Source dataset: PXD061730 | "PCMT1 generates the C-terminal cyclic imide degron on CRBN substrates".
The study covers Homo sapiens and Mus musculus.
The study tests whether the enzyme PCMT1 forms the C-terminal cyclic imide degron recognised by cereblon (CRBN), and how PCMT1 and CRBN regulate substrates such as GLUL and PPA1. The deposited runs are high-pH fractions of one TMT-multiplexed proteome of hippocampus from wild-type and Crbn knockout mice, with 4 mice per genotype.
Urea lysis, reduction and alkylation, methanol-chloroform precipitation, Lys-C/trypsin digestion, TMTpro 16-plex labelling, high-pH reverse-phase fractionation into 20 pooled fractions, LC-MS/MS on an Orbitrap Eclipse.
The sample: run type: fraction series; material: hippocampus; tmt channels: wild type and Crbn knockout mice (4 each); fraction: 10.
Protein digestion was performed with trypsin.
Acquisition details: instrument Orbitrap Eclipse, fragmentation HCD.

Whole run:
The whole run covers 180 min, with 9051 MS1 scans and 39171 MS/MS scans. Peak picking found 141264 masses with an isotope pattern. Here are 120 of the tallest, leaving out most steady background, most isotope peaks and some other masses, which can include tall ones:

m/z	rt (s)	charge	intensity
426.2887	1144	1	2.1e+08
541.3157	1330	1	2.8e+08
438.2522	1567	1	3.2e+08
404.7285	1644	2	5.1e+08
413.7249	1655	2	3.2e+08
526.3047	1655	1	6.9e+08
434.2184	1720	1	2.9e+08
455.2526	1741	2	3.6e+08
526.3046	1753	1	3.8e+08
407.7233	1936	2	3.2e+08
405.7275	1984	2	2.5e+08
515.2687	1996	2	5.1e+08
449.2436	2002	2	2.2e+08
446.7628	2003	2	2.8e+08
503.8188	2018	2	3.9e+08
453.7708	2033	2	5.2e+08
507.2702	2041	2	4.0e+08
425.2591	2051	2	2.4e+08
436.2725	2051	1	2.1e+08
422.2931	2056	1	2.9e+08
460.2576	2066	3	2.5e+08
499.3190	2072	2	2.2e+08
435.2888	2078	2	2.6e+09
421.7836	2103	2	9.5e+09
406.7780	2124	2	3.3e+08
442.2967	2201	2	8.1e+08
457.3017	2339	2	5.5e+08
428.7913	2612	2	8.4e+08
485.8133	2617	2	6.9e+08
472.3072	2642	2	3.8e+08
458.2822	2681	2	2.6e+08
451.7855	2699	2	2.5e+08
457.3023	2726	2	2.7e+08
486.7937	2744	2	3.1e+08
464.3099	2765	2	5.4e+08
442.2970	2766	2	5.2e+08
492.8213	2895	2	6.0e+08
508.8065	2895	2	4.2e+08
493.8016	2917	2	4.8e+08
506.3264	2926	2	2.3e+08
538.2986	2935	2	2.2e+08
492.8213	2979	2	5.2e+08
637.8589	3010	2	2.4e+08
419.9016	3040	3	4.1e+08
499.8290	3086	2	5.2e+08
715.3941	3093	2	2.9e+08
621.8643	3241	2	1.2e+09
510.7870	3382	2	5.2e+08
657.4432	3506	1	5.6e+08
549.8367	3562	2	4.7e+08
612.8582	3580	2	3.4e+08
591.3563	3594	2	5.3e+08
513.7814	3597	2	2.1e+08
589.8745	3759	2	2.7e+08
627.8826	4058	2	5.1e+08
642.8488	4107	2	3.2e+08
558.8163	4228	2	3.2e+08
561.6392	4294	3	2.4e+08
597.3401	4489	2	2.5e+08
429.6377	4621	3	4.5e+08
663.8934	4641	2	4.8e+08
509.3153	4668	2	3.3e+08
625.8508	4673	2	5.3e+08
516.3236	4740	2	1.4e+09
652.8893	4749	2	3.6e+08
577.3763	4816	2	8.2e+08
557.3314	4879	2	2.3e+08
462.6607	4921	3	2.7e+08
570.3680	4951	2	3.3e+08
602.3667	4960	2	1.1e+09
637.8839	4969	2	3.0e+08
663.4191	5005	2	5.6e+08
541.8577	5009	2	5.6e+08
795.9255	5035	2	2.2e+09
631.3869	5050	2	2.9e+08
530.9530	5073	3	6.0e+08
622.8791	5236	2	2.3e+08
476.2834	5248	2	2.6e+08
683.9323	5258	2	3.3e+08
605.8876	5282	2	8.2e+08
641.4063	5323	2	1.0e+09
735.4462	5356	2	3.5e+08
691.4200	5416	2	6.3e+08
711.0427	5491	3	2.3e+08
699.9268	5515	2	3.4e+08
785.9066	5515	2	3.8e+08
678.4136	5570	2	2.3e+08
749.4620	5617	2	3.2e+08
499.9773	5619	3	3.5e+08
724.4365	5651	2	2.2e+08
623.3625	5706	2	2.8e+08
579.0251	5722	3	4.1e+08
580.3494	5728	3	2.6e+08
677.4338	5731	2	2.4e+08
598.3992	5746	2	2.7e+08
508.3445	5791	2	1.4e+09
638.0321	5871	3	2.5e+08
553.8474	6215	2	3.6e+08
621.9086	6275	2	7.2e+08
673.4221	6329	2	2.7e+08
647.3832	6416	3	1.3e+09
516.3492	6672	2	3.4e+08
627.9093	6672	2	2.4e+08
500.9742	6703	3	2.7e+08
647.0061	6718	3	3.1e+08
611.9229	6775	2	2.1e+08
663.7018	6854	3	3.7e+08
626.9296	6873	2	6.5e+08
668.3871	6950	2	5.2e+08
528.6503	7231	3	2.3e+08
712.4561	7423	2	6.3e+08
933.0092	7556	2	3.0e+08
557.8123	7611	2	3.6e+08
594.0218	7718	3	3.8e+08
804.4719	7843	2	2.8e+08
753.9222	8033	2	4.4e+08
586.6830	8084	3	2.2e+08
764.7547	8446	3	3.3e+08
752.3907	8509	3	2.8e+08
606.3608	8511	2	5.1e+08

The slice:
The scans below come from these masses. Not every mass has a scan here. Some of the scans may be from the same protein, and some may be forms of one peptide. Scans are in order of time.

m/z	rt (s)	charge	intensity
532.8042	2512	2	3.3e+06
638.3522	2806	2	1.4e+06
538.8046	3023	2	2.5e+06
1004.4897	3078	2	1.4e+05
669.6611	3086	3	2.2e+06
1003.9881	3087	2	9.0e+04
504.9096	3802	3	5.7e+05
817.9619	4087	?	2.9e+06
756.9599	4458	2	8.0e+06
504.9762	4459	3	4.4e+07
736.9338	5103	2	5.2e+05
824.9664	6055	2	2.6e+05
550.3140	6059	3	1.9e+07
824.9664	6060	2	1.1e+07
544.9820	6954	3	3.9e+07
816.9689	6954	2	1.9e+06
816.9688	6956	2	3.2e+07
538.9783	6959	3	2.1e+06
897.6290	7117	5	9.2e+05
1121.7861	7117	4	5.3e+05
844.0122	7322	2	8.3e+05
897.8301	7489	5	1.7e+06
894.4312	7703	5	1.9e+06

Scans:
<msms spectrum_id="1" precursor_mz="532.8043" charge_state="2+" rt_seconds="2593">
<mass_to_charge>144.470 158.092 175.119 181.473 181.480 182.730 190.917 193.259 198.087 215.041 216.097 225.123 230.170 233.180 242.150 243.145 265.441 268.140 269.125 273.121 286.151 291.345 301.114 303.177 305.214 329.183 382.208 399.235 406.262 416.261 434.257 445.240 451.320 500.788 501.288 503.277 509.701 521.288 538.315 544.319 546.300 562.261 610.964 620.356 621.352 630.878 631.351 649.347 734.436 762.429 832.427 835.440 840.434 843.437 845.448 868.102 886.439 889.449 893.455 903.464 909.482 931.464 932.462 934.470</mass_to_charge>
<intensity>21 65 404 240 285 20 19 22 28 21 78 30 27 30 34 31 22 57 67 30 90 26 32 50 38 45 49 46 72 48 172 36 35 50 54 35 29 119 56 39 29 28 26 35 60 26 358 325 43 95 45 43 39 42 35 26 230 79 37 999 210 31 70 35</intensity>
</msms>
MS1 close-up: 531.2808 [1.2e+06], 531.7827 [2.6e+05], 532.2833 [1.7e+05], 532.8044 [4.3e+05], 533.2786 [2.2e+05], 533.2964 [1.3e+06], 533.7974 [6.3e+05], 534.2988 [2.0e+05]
Putative peptide: [TMTpro]-ESQLAGR - moderate
Source protein: T-cell activation Rho GTPase-activating protein (TAGAP, Q8N103, Homo sapiens), if the peptide is right
Ions assigned:
- y1, 175.119
- y6, 631.351
- b3, 649.347
- b1, 434.257
- b2, 521.288
- b4, 762.429
- y3-NH3, 286.151
- a1, 406.262
- y1-NH3, 158.092
- a3, 621.352
- y3, 303.177
- y4, 416.261
- y4-NH3, 399.235
- internal SQL, 329.183
- a4, 734.436
- y5, 544.319
- intact tag, 305.214
- b2-H2O, 503.277
- internal LAG, 242.150

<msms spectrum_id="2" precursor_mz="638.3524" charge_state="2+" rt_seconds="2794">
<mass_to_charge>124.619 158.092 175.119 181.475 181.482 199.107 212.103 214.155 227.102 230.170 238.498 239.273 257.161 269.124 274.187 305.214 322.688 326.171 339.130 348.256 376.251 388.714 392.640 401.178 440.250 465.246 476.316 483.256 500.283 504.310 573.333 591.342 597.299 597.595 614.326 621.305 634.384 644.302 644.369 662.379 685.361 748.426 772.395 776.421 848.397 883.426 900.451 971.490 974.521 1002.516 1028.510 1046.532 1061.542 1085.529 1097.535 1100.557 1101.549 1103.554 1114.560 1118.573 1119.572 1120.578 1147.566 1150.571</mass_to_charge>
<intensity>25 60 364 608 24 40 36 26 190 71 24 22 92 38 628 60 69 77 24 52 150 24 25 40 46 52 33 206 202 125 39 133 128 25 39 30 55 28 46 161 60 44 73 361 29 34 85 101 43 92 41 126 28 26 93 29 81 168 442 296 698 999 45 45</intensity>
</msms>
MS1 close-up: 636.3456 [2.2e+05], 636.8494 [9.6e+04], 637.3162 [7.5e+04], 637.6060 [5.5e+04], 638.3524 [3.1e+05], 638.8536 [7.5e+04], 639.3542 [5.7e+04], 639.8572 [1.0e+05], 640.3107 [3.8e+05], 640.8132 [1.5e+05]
Putative peptide: [TMTpro]-AQSANPEVR - very strong
Source protein: Glypican-5 (Gpc5, Q8CAL5)
Ions assigned:
- y2, 274.187
- y1, 175.119
- b5, 776.421
- y4-NH3, 483.256
- y4, 500.283
- b4, 662.379
- b1, 376.251
- b3, 591.342
- y5-NH3, 597.299
- b2, 504.310
- b7, 1002.516
- y2-NH3, 257.161
- y8, 900.451
- internal PEV, 326.171
- y7, 772.395
- y1-NH3, 158.092
- intact tag, 305.214
- y6, 685.361
- a4, 634.384
- a1, 348.256
- b4-H2O, 644.369
- a5, 748.426
- a7, 974.521
- internal QSAN, 401.178
- y5, 614.326
- b3-H2O, 573.333
- y8-NH3, 883.426
- a2, 476.316

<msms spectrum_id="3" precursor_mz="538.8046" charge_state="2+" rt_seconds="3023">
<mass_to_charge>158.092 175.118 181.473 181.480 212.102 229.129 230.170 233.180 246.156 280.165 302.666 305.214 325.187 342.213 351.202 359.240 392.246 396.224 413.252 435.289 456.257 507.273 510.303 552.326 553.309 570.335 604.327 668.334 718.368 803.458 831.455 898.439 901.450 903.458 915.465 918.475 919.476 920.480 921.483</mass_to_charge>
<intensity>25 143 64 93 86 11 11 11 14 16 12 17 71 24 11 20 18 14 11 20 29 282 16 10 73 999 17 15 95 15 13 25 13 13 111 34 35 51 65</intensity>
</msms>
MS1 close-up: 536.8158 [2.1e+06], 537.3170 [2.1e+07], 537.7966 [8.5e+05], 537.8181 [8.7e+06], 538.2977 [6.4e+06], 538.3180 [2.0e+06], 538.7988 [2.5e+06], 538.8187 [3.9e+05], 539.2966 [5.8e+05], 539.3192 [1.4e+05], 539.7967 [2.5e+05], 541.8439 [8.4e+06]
Putative peptide: [TMTpro]-SDPNLAR - very strong
Source protein: Regulating synaptic membrane exocytosis 1 (Rims1, F6VBV0) (or a close relative)
Ions assigned:
- y5, 570.335
- b2, 507.273
- y1, 175.118
- b4, 718.368
- internal PN, 212.102
- y5-NH3, 553.309
- internal PNL, 325.187
- y4-NH3, 456.257
- y1-NH3, 158.092
- y3-NH3, 342.213
- y3, 359.240
- b1, 392.246
- b3, 604.327
- intact tag, 305.214
- y6-NH3, 668.334
- a5, 803.458
- y2, 246.156
- internal PNLA, 396.224
- b5, 831.455
- y2-NH3, 229.129

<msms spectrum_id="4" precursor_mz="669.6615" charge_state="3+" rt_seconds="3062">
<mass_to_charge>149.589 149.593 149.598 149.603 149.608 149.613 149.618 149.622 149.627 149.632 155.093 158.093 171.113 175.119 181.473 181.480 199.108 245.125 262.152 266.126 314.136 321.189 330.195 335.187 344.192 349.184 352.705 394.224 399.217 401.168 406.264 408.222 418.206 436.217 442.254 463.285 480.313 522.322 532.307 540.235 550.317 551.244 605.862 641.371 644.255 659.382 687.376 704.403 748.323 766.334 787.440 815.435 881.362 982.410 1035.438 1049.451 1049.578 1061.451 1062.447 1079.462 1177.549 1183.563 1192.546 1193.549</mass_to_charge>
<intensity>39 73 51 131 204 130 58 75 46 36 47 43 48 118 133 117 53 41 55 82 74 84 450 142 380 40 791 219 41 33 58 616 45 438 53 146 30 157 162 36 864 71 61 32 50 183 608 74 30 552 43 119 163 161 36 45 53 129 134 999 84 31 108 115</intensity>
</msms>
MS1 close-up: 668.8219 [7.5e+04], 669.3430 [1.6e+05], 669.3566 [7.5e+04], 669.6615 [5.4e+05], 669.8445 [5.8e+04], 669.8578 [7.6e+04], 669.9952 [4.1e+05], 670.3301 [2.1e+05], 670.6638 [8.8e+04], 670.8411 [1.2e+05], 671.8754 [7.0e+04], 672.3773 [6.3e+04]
Putative peptide: [TMTpro]-TGSHQIPTDSQDSSSR - very strong
Source protein: A-kinase anchor protein 10, mitochondrial (Akap10, O88845)
Ions assigned:
- y10, 1079.462
- b3, 550.317
- b5++, 408.222
- b4, 687.376
- y7, 766.334
- y4, 436.217
- b4++, 344.192
- a4, 659.382
- y8, 881.362
- b3-H2O, 532.307
- y9, 982.410
- a3, 522.322
- b2, 463.285
- b4-H2O++, 335.187
- y10-H2O M+1, 1062.447
- y10-H2O, 1061.451
- b5, 815.435
- y1, 175.119
- y11 M+1, 1193.549
- y11, 1192.546
- internal HQ, 266.126
- internal PTD, 314.136
- y5, 551.244
- b1, 406.264
- y2, 262.152
- internal PT, 199.108
- internal PTDSQD, 644.255
- internal PT-CO, 171.113
- y4-H2O, 418.206
- y1-NH3, 158.093
- a5, 787.440
- b5-H2O++, 399.217
- y2-NH3, 245.125
- y3, 349.184
- y10++, 540.235
- internal PTDS, 401.168
- y7-H2O, 748.323

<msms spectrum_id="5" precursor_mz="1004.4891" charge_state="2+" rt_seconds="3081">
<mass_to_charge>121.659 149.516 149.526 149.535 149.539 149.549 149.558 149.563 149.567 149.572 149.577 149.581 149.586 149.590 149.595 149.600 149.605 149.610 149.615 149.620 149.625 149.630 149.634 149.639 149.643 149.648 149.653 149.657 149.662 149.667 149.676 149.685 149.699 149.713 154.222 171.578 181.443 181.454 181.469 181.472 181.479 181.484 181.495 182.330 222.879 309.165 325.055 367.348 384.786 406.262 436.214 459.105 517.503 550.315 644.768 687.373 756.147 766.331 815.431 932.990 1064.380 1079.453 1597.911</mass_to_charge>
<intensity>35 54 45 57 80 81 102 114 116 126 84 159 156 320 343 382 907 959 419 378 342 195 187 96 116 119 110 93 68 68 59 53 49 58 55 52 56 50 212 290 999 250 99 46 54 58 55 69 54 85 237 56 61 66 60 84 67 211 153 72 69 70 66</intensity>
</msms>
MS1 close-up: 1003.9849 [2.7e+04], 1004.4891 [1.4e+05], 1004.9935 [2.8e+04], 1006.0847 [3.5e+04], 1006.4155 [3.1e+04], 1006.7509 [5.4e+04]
Putative peptide: [TMTpro]-TGSHQIPTDSQDSSSR selected as M+1 - strong
Source protein: A-kinase anchor protein 10, mitochondrial (Akap10, O88845)
Ions assigned:
- y4, 436.214
- y7, 766.331
- b5, 815.431
- b1, 406.262
- b4, 687.373
- y10, 1079.453
- b3, 550.315

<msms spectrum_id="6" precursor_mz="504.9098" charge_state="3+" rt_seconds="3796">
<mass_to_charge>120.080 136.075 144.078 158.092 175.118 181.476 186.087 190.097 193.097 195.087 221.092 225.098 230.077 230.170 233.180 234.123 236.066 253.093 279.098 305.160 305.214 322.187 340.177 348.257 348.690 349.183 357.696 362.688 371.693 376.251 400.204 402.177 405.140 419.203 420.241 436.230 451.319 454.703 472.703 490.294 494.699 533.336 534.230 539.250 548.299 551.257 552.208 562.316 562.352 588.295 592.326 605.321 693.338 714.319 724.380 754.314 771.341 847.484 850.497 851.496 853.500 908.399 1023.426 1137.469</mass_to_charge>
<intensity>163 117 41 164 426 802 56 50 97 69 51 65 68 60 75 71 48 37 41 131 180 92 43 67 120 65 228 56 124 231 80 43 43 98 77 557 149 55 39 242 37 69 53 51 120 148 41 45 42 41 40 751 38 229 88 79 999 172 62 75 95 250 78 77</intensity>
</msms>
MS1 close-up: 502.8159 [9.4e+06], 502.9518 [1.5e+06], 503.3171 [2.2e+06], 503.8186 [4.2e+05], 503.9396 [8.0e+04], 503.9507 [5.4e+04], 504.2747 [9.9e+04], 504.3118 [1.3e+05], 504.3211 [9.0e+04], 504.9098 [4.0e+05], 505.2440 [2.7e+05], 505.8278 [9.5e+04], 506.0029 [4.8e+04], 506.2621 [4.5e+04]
Putative peptide: [TMTpro]-ANDHGYDNFR - very strong
Source protein: Endothelin receptor type B (Ednrb, P48302)
Ions assigned:
- y6, 771.341
- b3, 605.321
- y3, 436.230
- y1, 175.118
- y7, 908.399
- b2, 490.294
- b1, 376.251
- y5, 714.319
- intact tag, 305.214
- y1-NH3, 158.092
- Imm-F, 120.080
- y4, 551.257
- y2-NH3, 305.160
- b4++, 371.693
- Imm-Y, 136.075
- y3-NH3, 419.203
- internal GY-CO, 193.097
- y2, 322.187
- b5++, 400.204
- y6-NH3, 754.314
- y8, 1023.426
- y9, 1137.469
- internal HG, 195.087
- internal ND, 230.077
- a1, 348.257
- internal DH-CO, 225.098
- b4-H2O++, 362.688
- y7++, 454.703
- y4-NH3, 534.230
- internal GY, 221.092
- b7++, 539.250
- b3-NH3, 588.295
- internal YD, 279.098
- internal DH, 253.093

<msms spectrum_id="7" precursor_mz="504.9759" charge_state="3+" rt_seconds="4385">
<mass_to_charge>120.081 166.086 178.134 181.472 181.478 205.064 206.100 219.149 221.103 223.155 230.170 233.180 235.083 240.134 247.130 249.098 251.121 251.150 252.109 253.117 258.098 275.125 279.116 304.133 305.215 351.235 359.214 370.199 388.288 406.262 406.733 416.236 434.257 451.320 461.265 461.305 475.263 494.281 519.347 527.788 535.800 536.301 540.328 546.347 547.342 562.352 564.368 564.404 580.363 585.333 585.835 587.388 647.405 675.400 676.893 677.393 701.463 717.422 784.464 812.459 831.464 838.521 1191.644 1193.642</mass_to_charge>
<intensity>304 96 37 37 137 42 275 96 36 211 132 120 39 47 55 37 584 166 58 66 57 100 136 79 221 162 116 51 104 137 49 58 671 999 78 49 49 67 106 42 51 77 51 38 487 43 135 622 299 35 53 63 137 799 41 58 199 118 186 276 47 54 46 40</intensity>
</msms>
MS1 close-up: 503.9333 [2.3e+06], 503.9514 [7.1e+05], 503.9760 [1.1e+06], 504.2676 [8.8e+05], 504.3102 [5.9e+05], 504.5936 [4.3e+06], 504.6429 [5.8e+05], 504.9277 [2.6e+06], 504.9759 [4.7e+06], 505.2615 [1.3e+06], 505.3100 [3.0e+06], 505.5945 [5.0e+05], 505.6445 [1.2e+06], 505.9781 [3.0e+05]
Putative peptide: [TMTpro]-EIQHHLK[TMTpro] - strong
Source protein: Endophilin-A1 (Sh3gl2, Q62420) (or a close relative)
Ions assigned:
- y1, 451.320
- b3, 675.400
- b1, 434.257
- y2, 564.404
- b2, 547.342
- b4, 812.459
- intact tag, 305.215
- internal HL-CO, 223.155
- y3, 701.463
- a4, 784.464
- internal HL, 251.150
- y3++, 351.235
- a3, 647.405
- a1, 406.262
- a2, 519.347
- internal HH, 275.125
- internal HH-CO, 247.130
- y4, 838.521
- b4++, 406.733
- b5++, 475.263

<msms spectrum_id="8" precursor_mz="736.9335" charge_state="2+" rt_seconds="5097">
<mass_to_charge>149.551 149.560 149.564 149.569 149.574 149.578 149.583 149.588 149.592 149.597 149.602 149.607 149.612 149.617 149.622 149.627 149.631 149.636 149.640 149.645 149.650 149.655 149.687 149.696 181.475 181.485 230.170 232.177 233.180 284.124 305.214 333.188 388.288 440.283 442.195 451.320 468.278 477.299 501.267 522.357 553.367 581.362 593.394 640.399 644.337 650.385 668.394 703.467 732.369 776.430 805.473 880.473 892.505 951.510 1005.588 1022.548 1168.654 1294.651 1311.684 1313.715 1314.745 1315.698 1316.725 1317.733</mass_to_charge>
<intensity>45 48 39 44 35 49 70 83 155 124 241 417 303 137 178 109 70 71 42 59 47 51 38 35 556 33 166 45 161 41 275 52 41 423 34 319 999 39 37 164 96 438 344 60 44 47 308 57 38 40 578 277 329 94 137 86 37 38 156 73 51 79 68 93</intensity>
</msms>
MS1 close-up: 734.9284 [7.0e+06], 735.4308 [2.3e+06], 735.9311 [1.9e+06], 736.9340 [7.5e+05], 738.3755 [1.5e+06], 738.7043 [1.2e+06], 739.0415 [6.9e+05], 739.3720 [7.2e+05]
Putative peptide: [TMTpro]-YISPDAAK[TMTpro] - very strong
Source protein: A-kinase anchor protein 10, mitochondrial (Akap10, O88845)
Ions assigned:
- b1, 468.278
- y5, 805.473
- b2, 581.362
- a1, 440.283
- y3, 593.394
- y6, 892.505
- y1, 451.320
- b3, 668.394
- b5, 880.473
- intact tag, 305.214
- y2, 522.357
- y7, 1005.588
- a2, 553.367
- b6, 951.510
- b7, 1022.548
- a3, 640.399
- b3-H2O, 650.385
- internal PDA, 284.124

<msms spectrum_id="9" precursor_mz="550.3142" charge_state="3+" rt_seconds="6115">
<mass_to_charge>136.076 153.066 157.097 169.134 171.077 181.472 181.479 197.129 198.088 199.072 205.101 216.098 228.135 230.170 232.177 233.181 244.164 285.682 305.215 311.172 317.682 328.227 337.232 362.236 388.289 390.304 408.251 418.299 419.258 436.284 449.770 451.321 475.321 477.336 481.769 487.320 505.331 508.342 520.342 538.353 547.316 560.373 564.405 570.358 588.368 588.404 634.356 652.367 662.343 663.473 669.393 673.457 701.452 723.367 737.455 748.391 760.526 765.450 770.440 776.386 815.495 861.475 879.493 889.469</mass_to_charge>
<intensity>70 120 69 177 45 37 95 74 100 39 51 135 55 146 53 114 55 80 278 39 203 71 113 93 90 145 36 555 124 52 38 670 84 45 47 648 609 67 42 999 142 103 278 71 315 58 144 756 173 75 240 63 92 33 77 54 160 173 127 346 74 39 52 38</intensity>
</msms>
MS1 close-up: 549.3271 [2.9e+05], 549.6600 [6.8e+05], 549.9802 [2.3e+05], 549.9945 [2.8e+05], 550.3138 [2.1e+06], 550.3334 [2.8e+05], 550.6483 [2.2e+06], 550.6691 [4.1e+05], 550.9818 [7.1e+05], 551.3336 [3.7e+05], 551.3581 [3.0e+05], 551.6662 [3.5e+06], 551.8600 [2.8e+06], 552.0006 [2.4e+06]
Putative peptide: [TMTpro]-LSM[Oxidation]INTMSK[TMTpro] - very strong
Source protein: Endophilin-A1 (Sh3gl2, Q62420)
Ions assigned:
- y2, 538.353
- b3, 652.367
- y1, 451.321
- b2-H2O, 487.320
- b2, 505.331
- b1, 418.299
- b3-CH4SO, 588.368
- intact tag, 305.215
- y3, 669.393
- b4, 765.450
- a1, 390.304
- b3-H2O, 634.356
- internal NT, 216.098
- y4, 770.440
- internal NT-H2O, 198.088
- b4-CH4SO, 701.452
- a4, 737.455
- b5-CH4SO, 815.495
- internal IN, 228.135
- b5, 879.493
- a2, 477.336
- y2-H2O, 520.342
- b5-H2O, 861.475

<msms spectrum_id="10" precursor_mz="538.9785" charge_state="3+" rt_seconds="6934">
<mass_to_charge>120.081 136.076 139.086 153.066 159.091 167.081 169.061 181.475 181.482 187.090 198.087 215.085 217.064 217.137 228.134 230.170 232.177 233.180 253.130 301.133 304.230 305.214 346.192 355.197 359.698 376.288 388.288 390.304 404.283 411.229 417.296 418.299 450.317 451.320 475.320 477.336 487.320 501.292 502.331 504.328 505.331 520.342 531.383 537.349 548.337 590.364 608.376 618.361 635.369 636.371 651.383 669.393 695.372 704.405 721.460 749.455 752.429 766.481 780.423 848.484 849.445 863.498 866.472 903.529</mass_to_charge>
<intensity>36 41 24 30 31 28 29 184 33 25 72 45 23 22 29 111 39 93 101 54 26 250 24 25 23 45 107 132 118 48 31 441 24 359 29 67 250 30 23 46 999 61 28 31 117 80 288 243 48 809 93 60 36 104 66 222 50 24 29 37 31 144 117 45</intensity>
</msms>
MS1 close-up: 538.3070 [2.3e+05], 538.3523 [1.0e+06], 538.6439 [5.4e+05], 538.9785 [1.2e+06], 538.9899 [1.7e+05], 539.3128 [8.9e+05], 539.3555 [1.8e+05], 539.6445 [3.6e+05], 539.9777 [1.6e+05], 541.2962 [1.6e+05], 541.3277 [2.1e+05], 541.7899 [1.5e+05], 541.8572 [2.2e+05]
Relative to scan 9, the neutral mass is about 34.01 Da lighter. Shared peaks include scan 9's b1, b2 and y1.
Putative peptide: [TMTpro]-LSMINTMS[Dehydrated]K[TMTpro] - moderate; alternatively [TMTpro]-LSMINT[Dehydrated]MSK[TMTpro] - very weak
Localization is not certain.
Source protein: Endophilin-A1 (Sh3gl2, Q62420)
Ions assigned (top candidate):
- b2, 505.331
- b3, 636.371
- b1, 418.299
- y1, 451.320
- a3, 608.376
- b2-H2O, 487.320
- intact tag, 305.214
- b3-H2O, 618.361
- b4, 749.455
- b5, 863.498
- a1, 390.304
- y5, 866.472
- y3, 651.383
- a2, 477.336
- a4, 721.460
- y2, 520.342
- y4, 752.429
- y5-NH3, 849.445
- internal IN, 228.134
- y2-H2O, 502.331

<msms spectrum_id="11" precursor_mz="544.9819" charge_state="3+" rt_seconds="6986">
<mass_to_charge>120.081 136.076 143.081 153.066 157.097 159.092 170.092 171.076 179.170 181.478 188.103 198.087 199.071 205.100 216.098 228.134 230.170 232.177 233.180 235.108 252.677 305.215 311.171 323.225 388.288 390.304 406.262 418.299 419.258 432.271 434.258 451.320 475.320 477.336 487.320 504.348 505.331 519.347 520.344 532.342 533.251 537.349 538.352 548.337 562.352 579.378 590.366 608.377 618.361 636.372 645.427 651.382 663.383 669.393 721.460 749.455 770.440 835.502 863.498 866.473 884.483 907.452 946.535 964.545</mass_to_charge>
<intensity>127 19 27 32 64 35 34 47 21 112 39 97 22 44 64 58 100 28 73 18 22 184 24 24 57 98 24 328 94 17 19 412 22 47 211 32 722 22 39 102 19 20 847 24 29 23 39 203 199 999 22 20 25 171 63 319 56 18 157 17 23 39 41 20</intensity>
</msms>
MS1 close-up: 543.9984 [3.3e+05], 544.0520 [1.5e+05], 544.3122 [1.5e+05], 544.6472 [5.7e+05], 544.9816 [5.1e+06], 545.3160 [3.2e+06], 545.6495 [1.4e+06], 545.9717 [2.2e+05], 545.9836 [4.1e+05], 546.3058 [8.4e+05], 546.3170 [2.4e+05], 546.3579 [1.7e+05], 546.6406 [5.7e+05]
Relative to scan 9, this peptide measures about 16.00 Da lighter. The peaks in common include scan 9's b1, b2, y1, y2, y3 and y4. Moved by the same mass: that scan's b3 to 636.372, b4 to 749.455, b5 to 863.498.
Putative peptide: [TMTpro]-LSMINTMSK[TMTpro] - very strong
Source protein: Endophilin-A1 (Sh3gl2, Q62420)
Ions assigned:
- b3, 636.372
- y2, 538.352
- b2, 505.331
- y1, 451.320
- b1, 418.299
- b4, 749.455
- b2-H2O, 487.320
- a3, 608.377
- b3-H2O, 618.361
- intact tag, 305.215
- y3, 669.393
- b5, 863.498
- a1, 390.304
- internal NT-H2O, 198.087
- internal NT, 216.098
- a4, 721.460
- internal IN, 228.134
- y4, 770.440
- a2, 477.336
- b6-H2O, 946.535
- internal NT-CO, 188.103
- y2-H2O, 520.344
- y5, 884.483
- b6, 964.545
- y3-H2O, 651.382
- a5, 835.502
- y5-H2O, 866.473

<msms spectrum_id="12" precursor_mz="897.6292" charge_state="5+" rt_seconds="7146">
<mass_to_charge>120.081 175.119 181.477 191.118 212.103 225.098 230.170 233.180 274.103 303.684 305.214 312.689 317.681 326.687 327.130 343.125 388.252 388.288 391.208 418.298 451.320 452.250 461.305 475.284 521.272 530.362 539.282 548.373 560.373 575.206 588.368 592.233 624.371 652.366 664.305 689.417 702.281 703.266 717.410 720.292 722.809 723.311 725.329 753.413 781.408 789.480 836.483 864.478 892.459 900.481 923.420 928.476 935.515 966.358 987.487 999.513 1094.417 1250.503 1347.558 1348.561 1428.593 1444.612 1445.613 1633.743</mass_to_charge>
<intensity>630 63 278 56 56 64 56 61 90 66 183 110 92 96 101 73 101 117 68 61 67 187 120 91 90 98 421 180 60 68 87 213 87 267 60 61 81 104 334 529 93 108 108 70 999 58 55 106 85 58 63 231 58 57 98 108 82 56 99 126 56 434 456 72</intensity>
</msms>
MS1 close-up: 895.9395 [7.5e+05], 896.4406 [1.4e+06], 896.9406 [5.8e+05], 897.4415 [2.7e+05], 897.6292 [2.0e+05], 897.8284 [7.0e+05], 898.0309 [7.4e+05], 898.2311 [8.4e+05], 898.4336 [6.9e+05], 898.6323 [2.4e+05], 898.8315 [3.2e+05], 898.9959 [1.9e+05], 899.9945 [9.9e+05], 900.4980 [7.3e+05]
Putative peptide: [TMTpro]-M[Oxidation]SLEFATGDSTQPN[Deamidated]GGLSHTGTPK[TMTpro]PPGVQMDQPC[Carbamidomethyl]C[Carbamidomethyl]R - strong
Source protein: Endophilin-A1 (Sh3gl2, Q62420)
Ions assigned:
- b4, 781.408
- Imm-F, 120.081
- y5, 720.292
- y12 M+1, 1445.613
- y12, 1444.612
- b2, 539.282
- b4-CH4SO, 717.410
- b3, 652.366
- b5, 928.476
- y4, 592.233
- b1, 452.250
- intact tag, 305.214
- y11 M+1, 1348.561
- b6, 999.513
- y12++ M+1, 723.311
- b5-CH4SO, 864.478
- y5-NH3, 703.266
- internal PN[Deamidated]GG, 327.130
- y11, 1347.558
- internal PK[TMTpro], 530.362
- y14++, 987.487
- y12++, 722.809
- b2-CH4SO, 475.284
- internal TGD, 274.103
- b2-H2O, 521.272
- b3-CH4SO, 588.368
- a3, 624.371
- y8, 1094.417
- a4, 753.413
- y4-NH3, 575.206
- internal SH, 225.098
- y1, 175.119
- a5, 900.481
- b6-CH4SO, 935.515
- y7, 966.358
- y10, 1250.503

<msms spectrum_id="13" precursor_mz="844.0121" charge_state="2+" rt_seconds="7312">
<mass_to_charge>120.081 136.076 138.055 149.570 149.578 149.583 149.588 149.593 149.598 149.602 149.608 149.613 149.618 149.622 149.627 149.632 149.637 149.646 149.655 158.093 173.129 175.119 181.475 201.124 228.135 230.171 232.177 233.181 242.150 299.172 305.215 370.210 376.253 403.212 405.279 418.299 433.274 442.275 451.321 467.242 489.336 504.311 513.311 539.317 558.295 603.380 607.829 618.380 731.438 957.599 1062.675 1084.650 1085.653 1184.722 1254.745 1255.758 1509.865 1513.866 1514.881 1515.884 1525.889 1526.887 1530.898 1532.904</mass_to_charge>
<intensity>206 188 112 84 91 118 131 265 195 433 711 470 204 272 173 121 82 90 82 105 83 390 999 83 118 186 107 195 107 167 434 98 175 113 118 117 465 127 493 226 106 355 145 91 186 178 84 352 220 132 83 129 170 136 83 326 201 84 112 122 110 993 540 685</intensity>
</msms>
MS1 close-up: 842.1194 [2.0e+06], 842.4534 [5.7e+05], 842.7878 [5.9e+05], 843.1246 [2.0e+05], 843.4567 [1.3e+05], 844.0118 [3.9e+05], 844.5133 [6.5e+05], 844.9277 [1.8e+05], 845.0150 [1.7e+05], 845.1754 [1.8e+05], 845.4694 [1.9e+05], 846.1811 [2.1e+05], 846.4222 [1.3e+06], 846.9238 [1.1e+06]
Putative peptide: [TMTpro]-QAVQILQQVTVR - very strong
Source protein: Endophilin-A1 (Sh3gl2, Q62420)
Ions assigned:
- b1, 433.274
- intact tag, 305.215
- y1, 175.119
- b2, 504.311
- b4, 731.438
- b3, 603.380
- y9 M+1, 1085.653
- b6, 957.599
- y9, 1084.650
- a1, 405.279
- y1-NH3, 158.093
- y11, 1254.745

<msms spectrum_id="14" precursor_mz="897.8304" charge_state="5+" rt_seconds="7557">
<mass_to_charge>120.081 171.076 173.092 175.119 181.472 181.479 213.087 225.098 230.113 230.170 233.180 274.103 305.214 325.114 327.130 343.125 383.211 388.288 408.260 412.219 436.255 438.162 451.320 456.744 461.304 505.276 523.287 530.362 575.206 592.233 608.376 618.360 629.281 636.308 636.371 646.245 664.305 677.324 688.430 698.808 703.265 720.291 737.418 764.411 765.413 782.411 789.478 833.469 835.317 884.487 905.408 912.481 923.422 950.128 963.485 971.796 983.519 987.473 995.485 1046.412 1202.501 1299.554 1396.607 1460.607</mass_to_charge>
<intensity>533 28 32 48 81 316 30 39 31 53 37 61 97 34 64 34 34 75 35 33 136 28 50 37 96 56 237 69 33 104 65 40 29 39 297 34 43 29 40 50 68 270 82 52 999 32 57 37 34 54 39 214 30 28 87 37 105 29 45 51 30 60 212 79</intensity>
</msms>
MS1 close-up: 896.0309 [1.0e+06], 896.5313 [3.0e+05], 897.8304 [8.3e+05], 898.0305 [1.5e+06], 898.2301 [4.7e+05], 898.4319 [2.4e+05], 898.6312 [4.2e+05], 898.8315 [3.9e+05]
Putative peptide: [TMTpro]-MSLEFATGDSTQPN[Deamidated]GGLSHTGTPK[TMTpro]PPGVQM[Oxidation]DQPC[Carbamidomethyl]C[Carbamidomethyl]R selected as M+1 - moderate
Source protein: Endophilin-A1 (Sh3gl2, Q62420), if the peptide is right
Ions assigned:
- b4, 765.413
- Imm-F, 120.081
- b3, 636.371
- y5, 720.291
- b2, 523.287
- b5, 912.481
- y12-CH4SO, 1396.607
- b1, 436.255
- b6, 983.519
- y4, 592.233
- intact tag, 305.214
- y14-CH4SO++, 963.485
- a4, 737.418
- y12, 1460.607
- internal PK[TMTpro], 530.362
- y5-NH3, 703.265
- a3, 608.376
- internal PN[Deamidated]GG, 327.130
- internal TGD, 274.103
- y11-CH4SO, 1299.554
- b2-H2O, 505.276
- a5, 884.487
- y8-CH4SO, 1046.412
- y1, 175.119
- y14++, 995.485
- internal GTPK[TMTpro], 688.430
- b3-H2O, 618.360
- internal SH, 225.098
- a1, 408.260
- y6, 835.317
- y4-NH3, 575.206
- internal AT, 173.092
- internal TQ, 230.113
- internal PN[Deamidated], 213.087
- y10-CH4SO, 1202.501

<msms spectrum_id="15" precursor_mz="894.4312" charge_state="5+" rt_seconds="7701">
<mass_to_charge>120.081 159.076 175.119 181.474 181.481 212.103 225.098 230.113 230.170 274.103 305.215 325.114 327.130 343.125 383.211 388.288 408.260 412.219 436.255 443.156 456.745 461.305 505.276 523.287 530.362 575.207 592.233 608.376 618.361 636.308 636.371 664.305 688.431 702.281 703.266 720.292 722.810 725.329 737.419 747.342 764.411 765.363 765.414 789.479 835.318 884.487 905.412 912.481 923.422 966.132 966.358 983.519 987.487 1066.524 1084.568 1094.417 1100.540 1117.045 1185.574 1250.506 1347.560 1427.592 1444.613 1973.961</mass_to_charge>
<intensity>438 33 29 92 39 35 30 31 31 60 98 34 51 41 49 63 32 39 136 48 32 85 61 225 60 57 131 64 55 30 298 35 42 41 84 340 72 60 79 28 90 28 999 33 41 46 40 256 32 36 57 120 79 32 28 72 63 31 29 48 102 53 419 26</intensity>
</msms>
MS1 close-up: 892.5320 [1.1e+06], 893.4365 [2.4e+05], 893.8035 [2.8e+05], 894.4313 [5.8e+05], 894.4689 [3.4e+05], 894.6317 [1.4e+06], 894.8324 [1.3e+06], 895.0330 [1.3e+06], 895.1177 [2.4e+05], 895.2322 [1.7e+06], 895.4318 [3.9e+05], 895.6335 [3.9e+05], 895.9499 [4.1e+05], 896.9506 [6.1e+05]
Relative to scan 12, the neutral mass is about 15.99 Da lighter. Recurring here: that scan's y5, y7, y8, y10, y11, y12, y12++ and y14++. Moved by the same mass: that scan's b1 to 436.255, b2 to 523.287, b3 to 636.371, b4 to 765.414, b5 to 912.481.
Putative peptide: [TMTpro]-MSLEFATGDSTQPN[Deamidated]GGLSHTGTPK[TMTpro]PPGVQMDQPC[Carbamidomethyl]C[Carbamidomethyl]R - strong
Source protein: Endophilin-A1 (Sh3gl2, Q62420)
Ions assigned:
- b4, 765.414
- Imm-F, 120.081
- y12, 1444.613
- y5, 720.292
- b3, 636.371
- b5, 912.481
- b2, 523.287
- b1, 436.255
- y4, 592.233
- b6, 983.519
- y11, 1347.560
- intact tag, 305.215
- y5-NH3, 703.266
- y14++, 987.487
- a4, 737.419
- y12++, 722.810
- y8, 1094.417
- a3, 608.376
- b2-H2O, 505.276
- internal TGD, 274.103
- internal PK[TMTpro], 530.362
- y7, 966.358
- y4-NH3, 575.207
- b3-H2O, 618.361
- y12-NH3, 1427.592
- internal PN[Deamidated]GG, 327.130
- y10, 1250.506
- a5, 884.487
- internal GTPK[TMTpro], 688.431
- y6, 835.318
- y24+++, 966.132
- internal TQ-H2O, 212.103
- internal TG, 159.076
- a1, 408.260
- y16++, 1066.524
- y17++, 1117.045
- internal TQ, 230.113
- internal SH, 225.098
- y1, 175.119
- y18++, 1185.574
- b7, 1084.568
- y14, 1973.961

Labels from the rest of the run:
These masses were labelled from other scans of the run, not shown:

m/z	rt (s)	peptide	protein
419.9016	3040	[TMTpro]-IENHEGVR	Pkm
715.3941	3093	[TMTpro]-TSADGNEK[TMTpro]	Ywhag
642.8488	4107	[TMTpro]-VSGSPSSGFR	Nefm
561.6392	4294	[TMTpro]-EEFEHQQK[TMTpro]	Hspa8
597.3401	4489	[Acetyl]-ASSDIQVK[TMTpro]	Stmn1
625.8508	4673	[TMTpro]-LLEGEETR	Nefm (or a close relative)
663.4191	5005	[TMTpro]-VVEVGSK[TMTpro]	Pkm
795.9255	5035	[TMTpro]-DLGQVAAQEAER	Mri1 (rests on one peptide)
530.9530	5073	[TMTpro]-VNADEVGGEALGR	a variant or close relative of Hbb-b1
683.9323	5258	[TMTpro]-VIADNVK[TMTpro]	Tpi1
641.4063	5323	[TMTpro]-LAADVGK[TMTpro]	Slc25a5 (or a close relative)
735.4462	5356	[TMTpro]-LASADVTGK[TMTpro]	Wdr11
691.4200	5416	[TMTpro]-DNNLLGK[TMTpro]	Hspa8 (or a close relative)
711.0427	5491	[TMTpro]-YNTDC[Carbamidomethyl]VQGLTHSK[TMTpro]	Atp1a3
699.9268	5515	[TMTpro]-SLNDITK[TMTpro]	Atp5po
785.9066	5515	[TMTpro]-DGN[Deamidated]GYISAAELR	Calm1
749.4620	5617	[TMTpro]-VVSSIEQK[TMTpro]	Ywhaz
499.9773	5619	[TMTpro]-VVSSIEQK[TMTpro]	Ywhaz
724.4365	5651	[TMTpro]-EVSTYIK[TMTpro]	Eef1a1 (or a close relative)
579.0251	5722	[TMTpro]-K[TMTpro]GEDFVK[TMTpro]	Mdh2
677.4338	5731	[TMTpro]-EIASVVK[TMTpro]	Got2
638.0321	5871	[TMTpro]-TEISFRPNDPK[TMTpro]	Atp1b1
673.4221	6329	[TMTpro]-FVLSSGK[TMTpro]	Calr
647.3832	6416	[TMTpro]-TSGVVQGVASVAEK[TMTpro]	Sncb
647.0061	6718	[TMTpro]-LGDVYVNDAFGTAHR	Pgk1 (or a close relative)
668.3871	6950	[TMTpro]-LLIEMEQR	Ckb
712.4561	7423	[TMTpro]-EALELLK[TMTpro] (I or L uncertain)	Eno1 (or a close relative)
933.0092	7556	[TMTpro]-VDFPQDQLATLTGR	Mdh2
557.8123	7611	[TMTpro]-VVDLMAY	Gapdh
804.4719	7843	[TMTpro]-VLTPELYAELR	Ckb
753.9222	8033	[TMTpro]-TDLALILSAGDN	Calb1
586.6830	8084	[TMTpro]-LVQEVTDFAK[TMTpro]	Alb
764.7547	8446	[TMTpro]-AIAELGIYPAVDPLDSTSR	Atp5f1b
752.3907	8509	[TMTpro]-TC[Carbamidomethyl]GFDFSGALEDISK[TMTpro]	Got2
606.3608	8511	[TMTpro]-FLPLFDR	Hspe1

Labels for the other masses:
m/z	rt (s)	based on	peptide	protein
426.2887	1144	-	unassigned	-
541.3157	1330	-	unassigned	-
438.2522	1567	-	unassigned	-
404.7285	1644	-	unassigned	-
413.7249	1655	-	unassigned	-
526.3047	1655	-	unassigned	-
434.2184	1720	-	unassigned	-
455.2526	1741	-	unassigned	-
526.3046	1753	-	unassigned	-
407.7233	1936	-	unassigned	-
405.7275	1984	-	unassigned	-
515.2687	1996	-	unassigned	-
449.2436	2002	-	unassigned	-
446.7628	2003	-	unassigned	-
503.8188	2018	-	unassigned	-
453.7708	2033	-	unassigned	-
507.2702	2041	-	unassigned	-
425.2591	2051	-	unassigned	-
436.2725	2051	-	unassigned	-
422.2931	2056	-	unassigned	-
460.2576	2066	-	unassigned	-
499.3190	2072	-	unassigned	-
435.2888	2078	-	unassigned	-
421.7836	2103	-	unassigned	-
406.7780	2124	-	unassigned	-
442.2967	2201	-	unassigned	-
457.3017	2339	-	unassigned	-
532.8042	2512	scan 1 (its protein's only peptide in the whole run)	[TMTpro]-ESQLAGR (uncertain)	TAGAP, if the peptide is right (rests on one peptide)
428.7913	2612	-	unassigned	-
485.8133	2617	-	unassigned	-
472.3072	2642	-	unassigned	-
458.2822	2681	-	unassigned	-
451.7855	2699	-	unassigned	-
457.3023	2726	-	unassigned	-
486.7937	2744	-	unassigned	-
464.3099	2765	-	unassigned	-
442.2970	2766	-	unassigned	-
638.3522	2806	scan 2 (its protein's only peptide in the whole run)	[TMTpro]-AQSANPEVR	Gpc5 (rests on one peptide)
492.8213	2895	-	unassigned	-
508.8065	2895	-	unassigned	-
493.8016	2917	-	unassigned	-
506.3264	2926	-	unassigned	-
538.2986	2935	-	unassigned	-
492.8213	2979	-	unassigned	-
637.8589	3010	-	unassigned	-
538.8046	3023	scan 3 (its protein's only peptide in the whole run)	[TMTpro]-SDPNLAR	Rims1 (or a close relative) (rests on one peptide)
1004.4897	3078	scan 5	[TMTpro]-TGSHQIPTDSQDSSSR selected as M+1	Akap10
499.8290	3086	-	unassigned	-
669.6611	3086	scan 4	[TMTpro]-TGSHQIPTDSQDSSSR	Akap10
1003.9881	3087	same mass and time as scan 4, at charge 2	[TMTpro]-TGSHQIPTDSQDSSSR	Akap10
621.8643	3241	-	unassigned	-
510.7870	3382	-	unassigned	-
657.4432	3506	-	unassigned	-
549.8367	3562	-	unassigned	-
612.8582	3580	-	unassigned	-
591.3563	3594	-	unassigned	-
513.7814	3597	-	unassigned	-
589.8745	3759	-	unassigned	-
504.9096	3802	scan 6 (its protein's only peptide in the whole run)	[TMTpro]-ANDHGYDNFR	Ednrb (rests on one peptide)
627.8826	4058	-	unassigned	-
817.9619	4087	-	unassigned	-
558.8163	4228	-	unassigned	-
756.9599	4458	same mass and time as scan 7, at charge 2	[TMTpro]-EIQHHLK[TMTpro]	Sh3gl2 (or a close relative)
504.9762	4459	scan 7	[TMTpro]-EIQHHLK[TMTpro]	Sh3gl2 (or a close relative)
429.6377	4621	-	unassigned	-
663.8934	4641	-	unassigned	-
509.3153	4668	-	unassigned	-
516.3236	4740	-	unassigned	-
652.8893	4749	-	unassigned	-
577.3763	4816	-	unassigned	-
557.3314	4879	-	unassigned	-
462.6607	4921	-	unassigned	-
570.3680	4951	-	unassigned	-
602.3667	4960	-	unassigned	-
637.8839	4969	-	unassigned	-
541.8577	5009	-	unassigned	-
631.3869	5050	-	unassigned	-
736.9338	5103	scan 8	[TMTpro]-YISPDAAK[TMTpro]	Akap10
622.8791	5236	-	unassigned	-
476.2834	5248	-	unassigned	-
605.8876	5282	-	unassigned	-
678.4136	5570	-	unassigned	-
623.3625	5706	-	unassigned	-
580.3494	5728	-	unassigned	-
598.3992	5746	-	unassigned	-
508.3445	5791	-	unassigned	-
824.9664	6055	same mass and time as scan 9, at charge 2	[TMTpro]-LSM[Oxidation]INTMSK[TMTpro]	Sh3gl2
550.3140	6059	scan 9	[TMTpro]-LSM[Oxidation]INTMSK[TMTpro]	Sh3gl2
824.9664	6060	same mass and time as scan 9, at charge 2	[TMTpro]-LSM[Oxidation]INTMSK[TMTpro]	Sh3gl2
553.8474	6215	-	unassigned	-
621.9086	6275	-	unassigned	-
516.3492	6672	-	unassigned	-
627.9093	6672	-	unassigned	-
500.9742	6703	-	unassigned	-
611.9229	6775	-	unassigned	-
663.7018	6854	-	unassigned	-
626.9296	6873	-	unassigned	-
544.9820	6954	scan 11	[TMTpro]-LSMINTMSK[TMTpro]	Sh3gl2
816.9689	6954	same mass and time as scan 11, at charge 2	[TMTpro]-LSMINTMSK[TMTpro]	Sh3gl2
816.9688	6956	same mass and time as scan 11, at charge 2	[TMTpro]-LSMINTMSK[TMTpro]	Sh3gl2
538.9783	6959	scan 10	[TMTpro]-LSMINTMS[Dehydrated]K[TMTpro] (site uncertain)	Sh3gl2
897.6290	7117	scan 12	[TMTpro]-M[Oxidation]SLEFATGDSTQPN[Deamidated]GGLSHTGTPK[TMTpro]PPGVQMDQPC[Carbamidomethyl]C[Carbamidomethyl]R	Sh3gl2
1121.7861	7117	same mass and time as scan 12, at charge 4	[TMTpro]-M[Oxidation]SLEFATGDSTQPN[Deamidated]GGLSHTGTPK[TMTpro]PPGVQMDQPC[Carbamidomethyl]C[Carbamidomethyl]R	Sh3gl2
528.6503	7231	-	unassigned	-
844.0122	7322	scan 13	[TMTpro]-QAVQILQQVTVR	Sh3gl2
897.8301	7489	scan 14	[TMTpro]-MSLEFATGDSTQPN[Deamidated]GGLSHTGTPK[TMTpro]PPGVQM[Oxidation]DQPC[Carbamidomethyl]C[Carbamidomethyl]R selected as M+1 (uncertain)	Sh3gl2, if the peptide is right
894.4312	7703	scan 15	[TMTpro]-MSLEFATGDSTQPN[Deamidated]GGLSHTGTPK[TMTpro]PPGVQMDQPC[Carbamidomethyl]C[Carbamidomethyl]R	Sh3gl2
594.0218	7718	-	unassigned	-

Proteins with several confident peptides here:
- Scans 4, 5 and 8: 2 peptides of A-kinase anchor protein 10, mitochondrial (Akap10, O88845). These scans cover residues 255-270 and 305-312 of its 662 residues.
- Scans 7, 9, 10, 11, 12, 13 and 15: 4 peptides of Endophilin-A1 (Sh3gl2, Q62420). These scans cover residues 68-76, 153-159, 228-239 and 261-296 of its 352 residues. 1 of the peptides could also come from a close relative. Scan 14 may belong here too.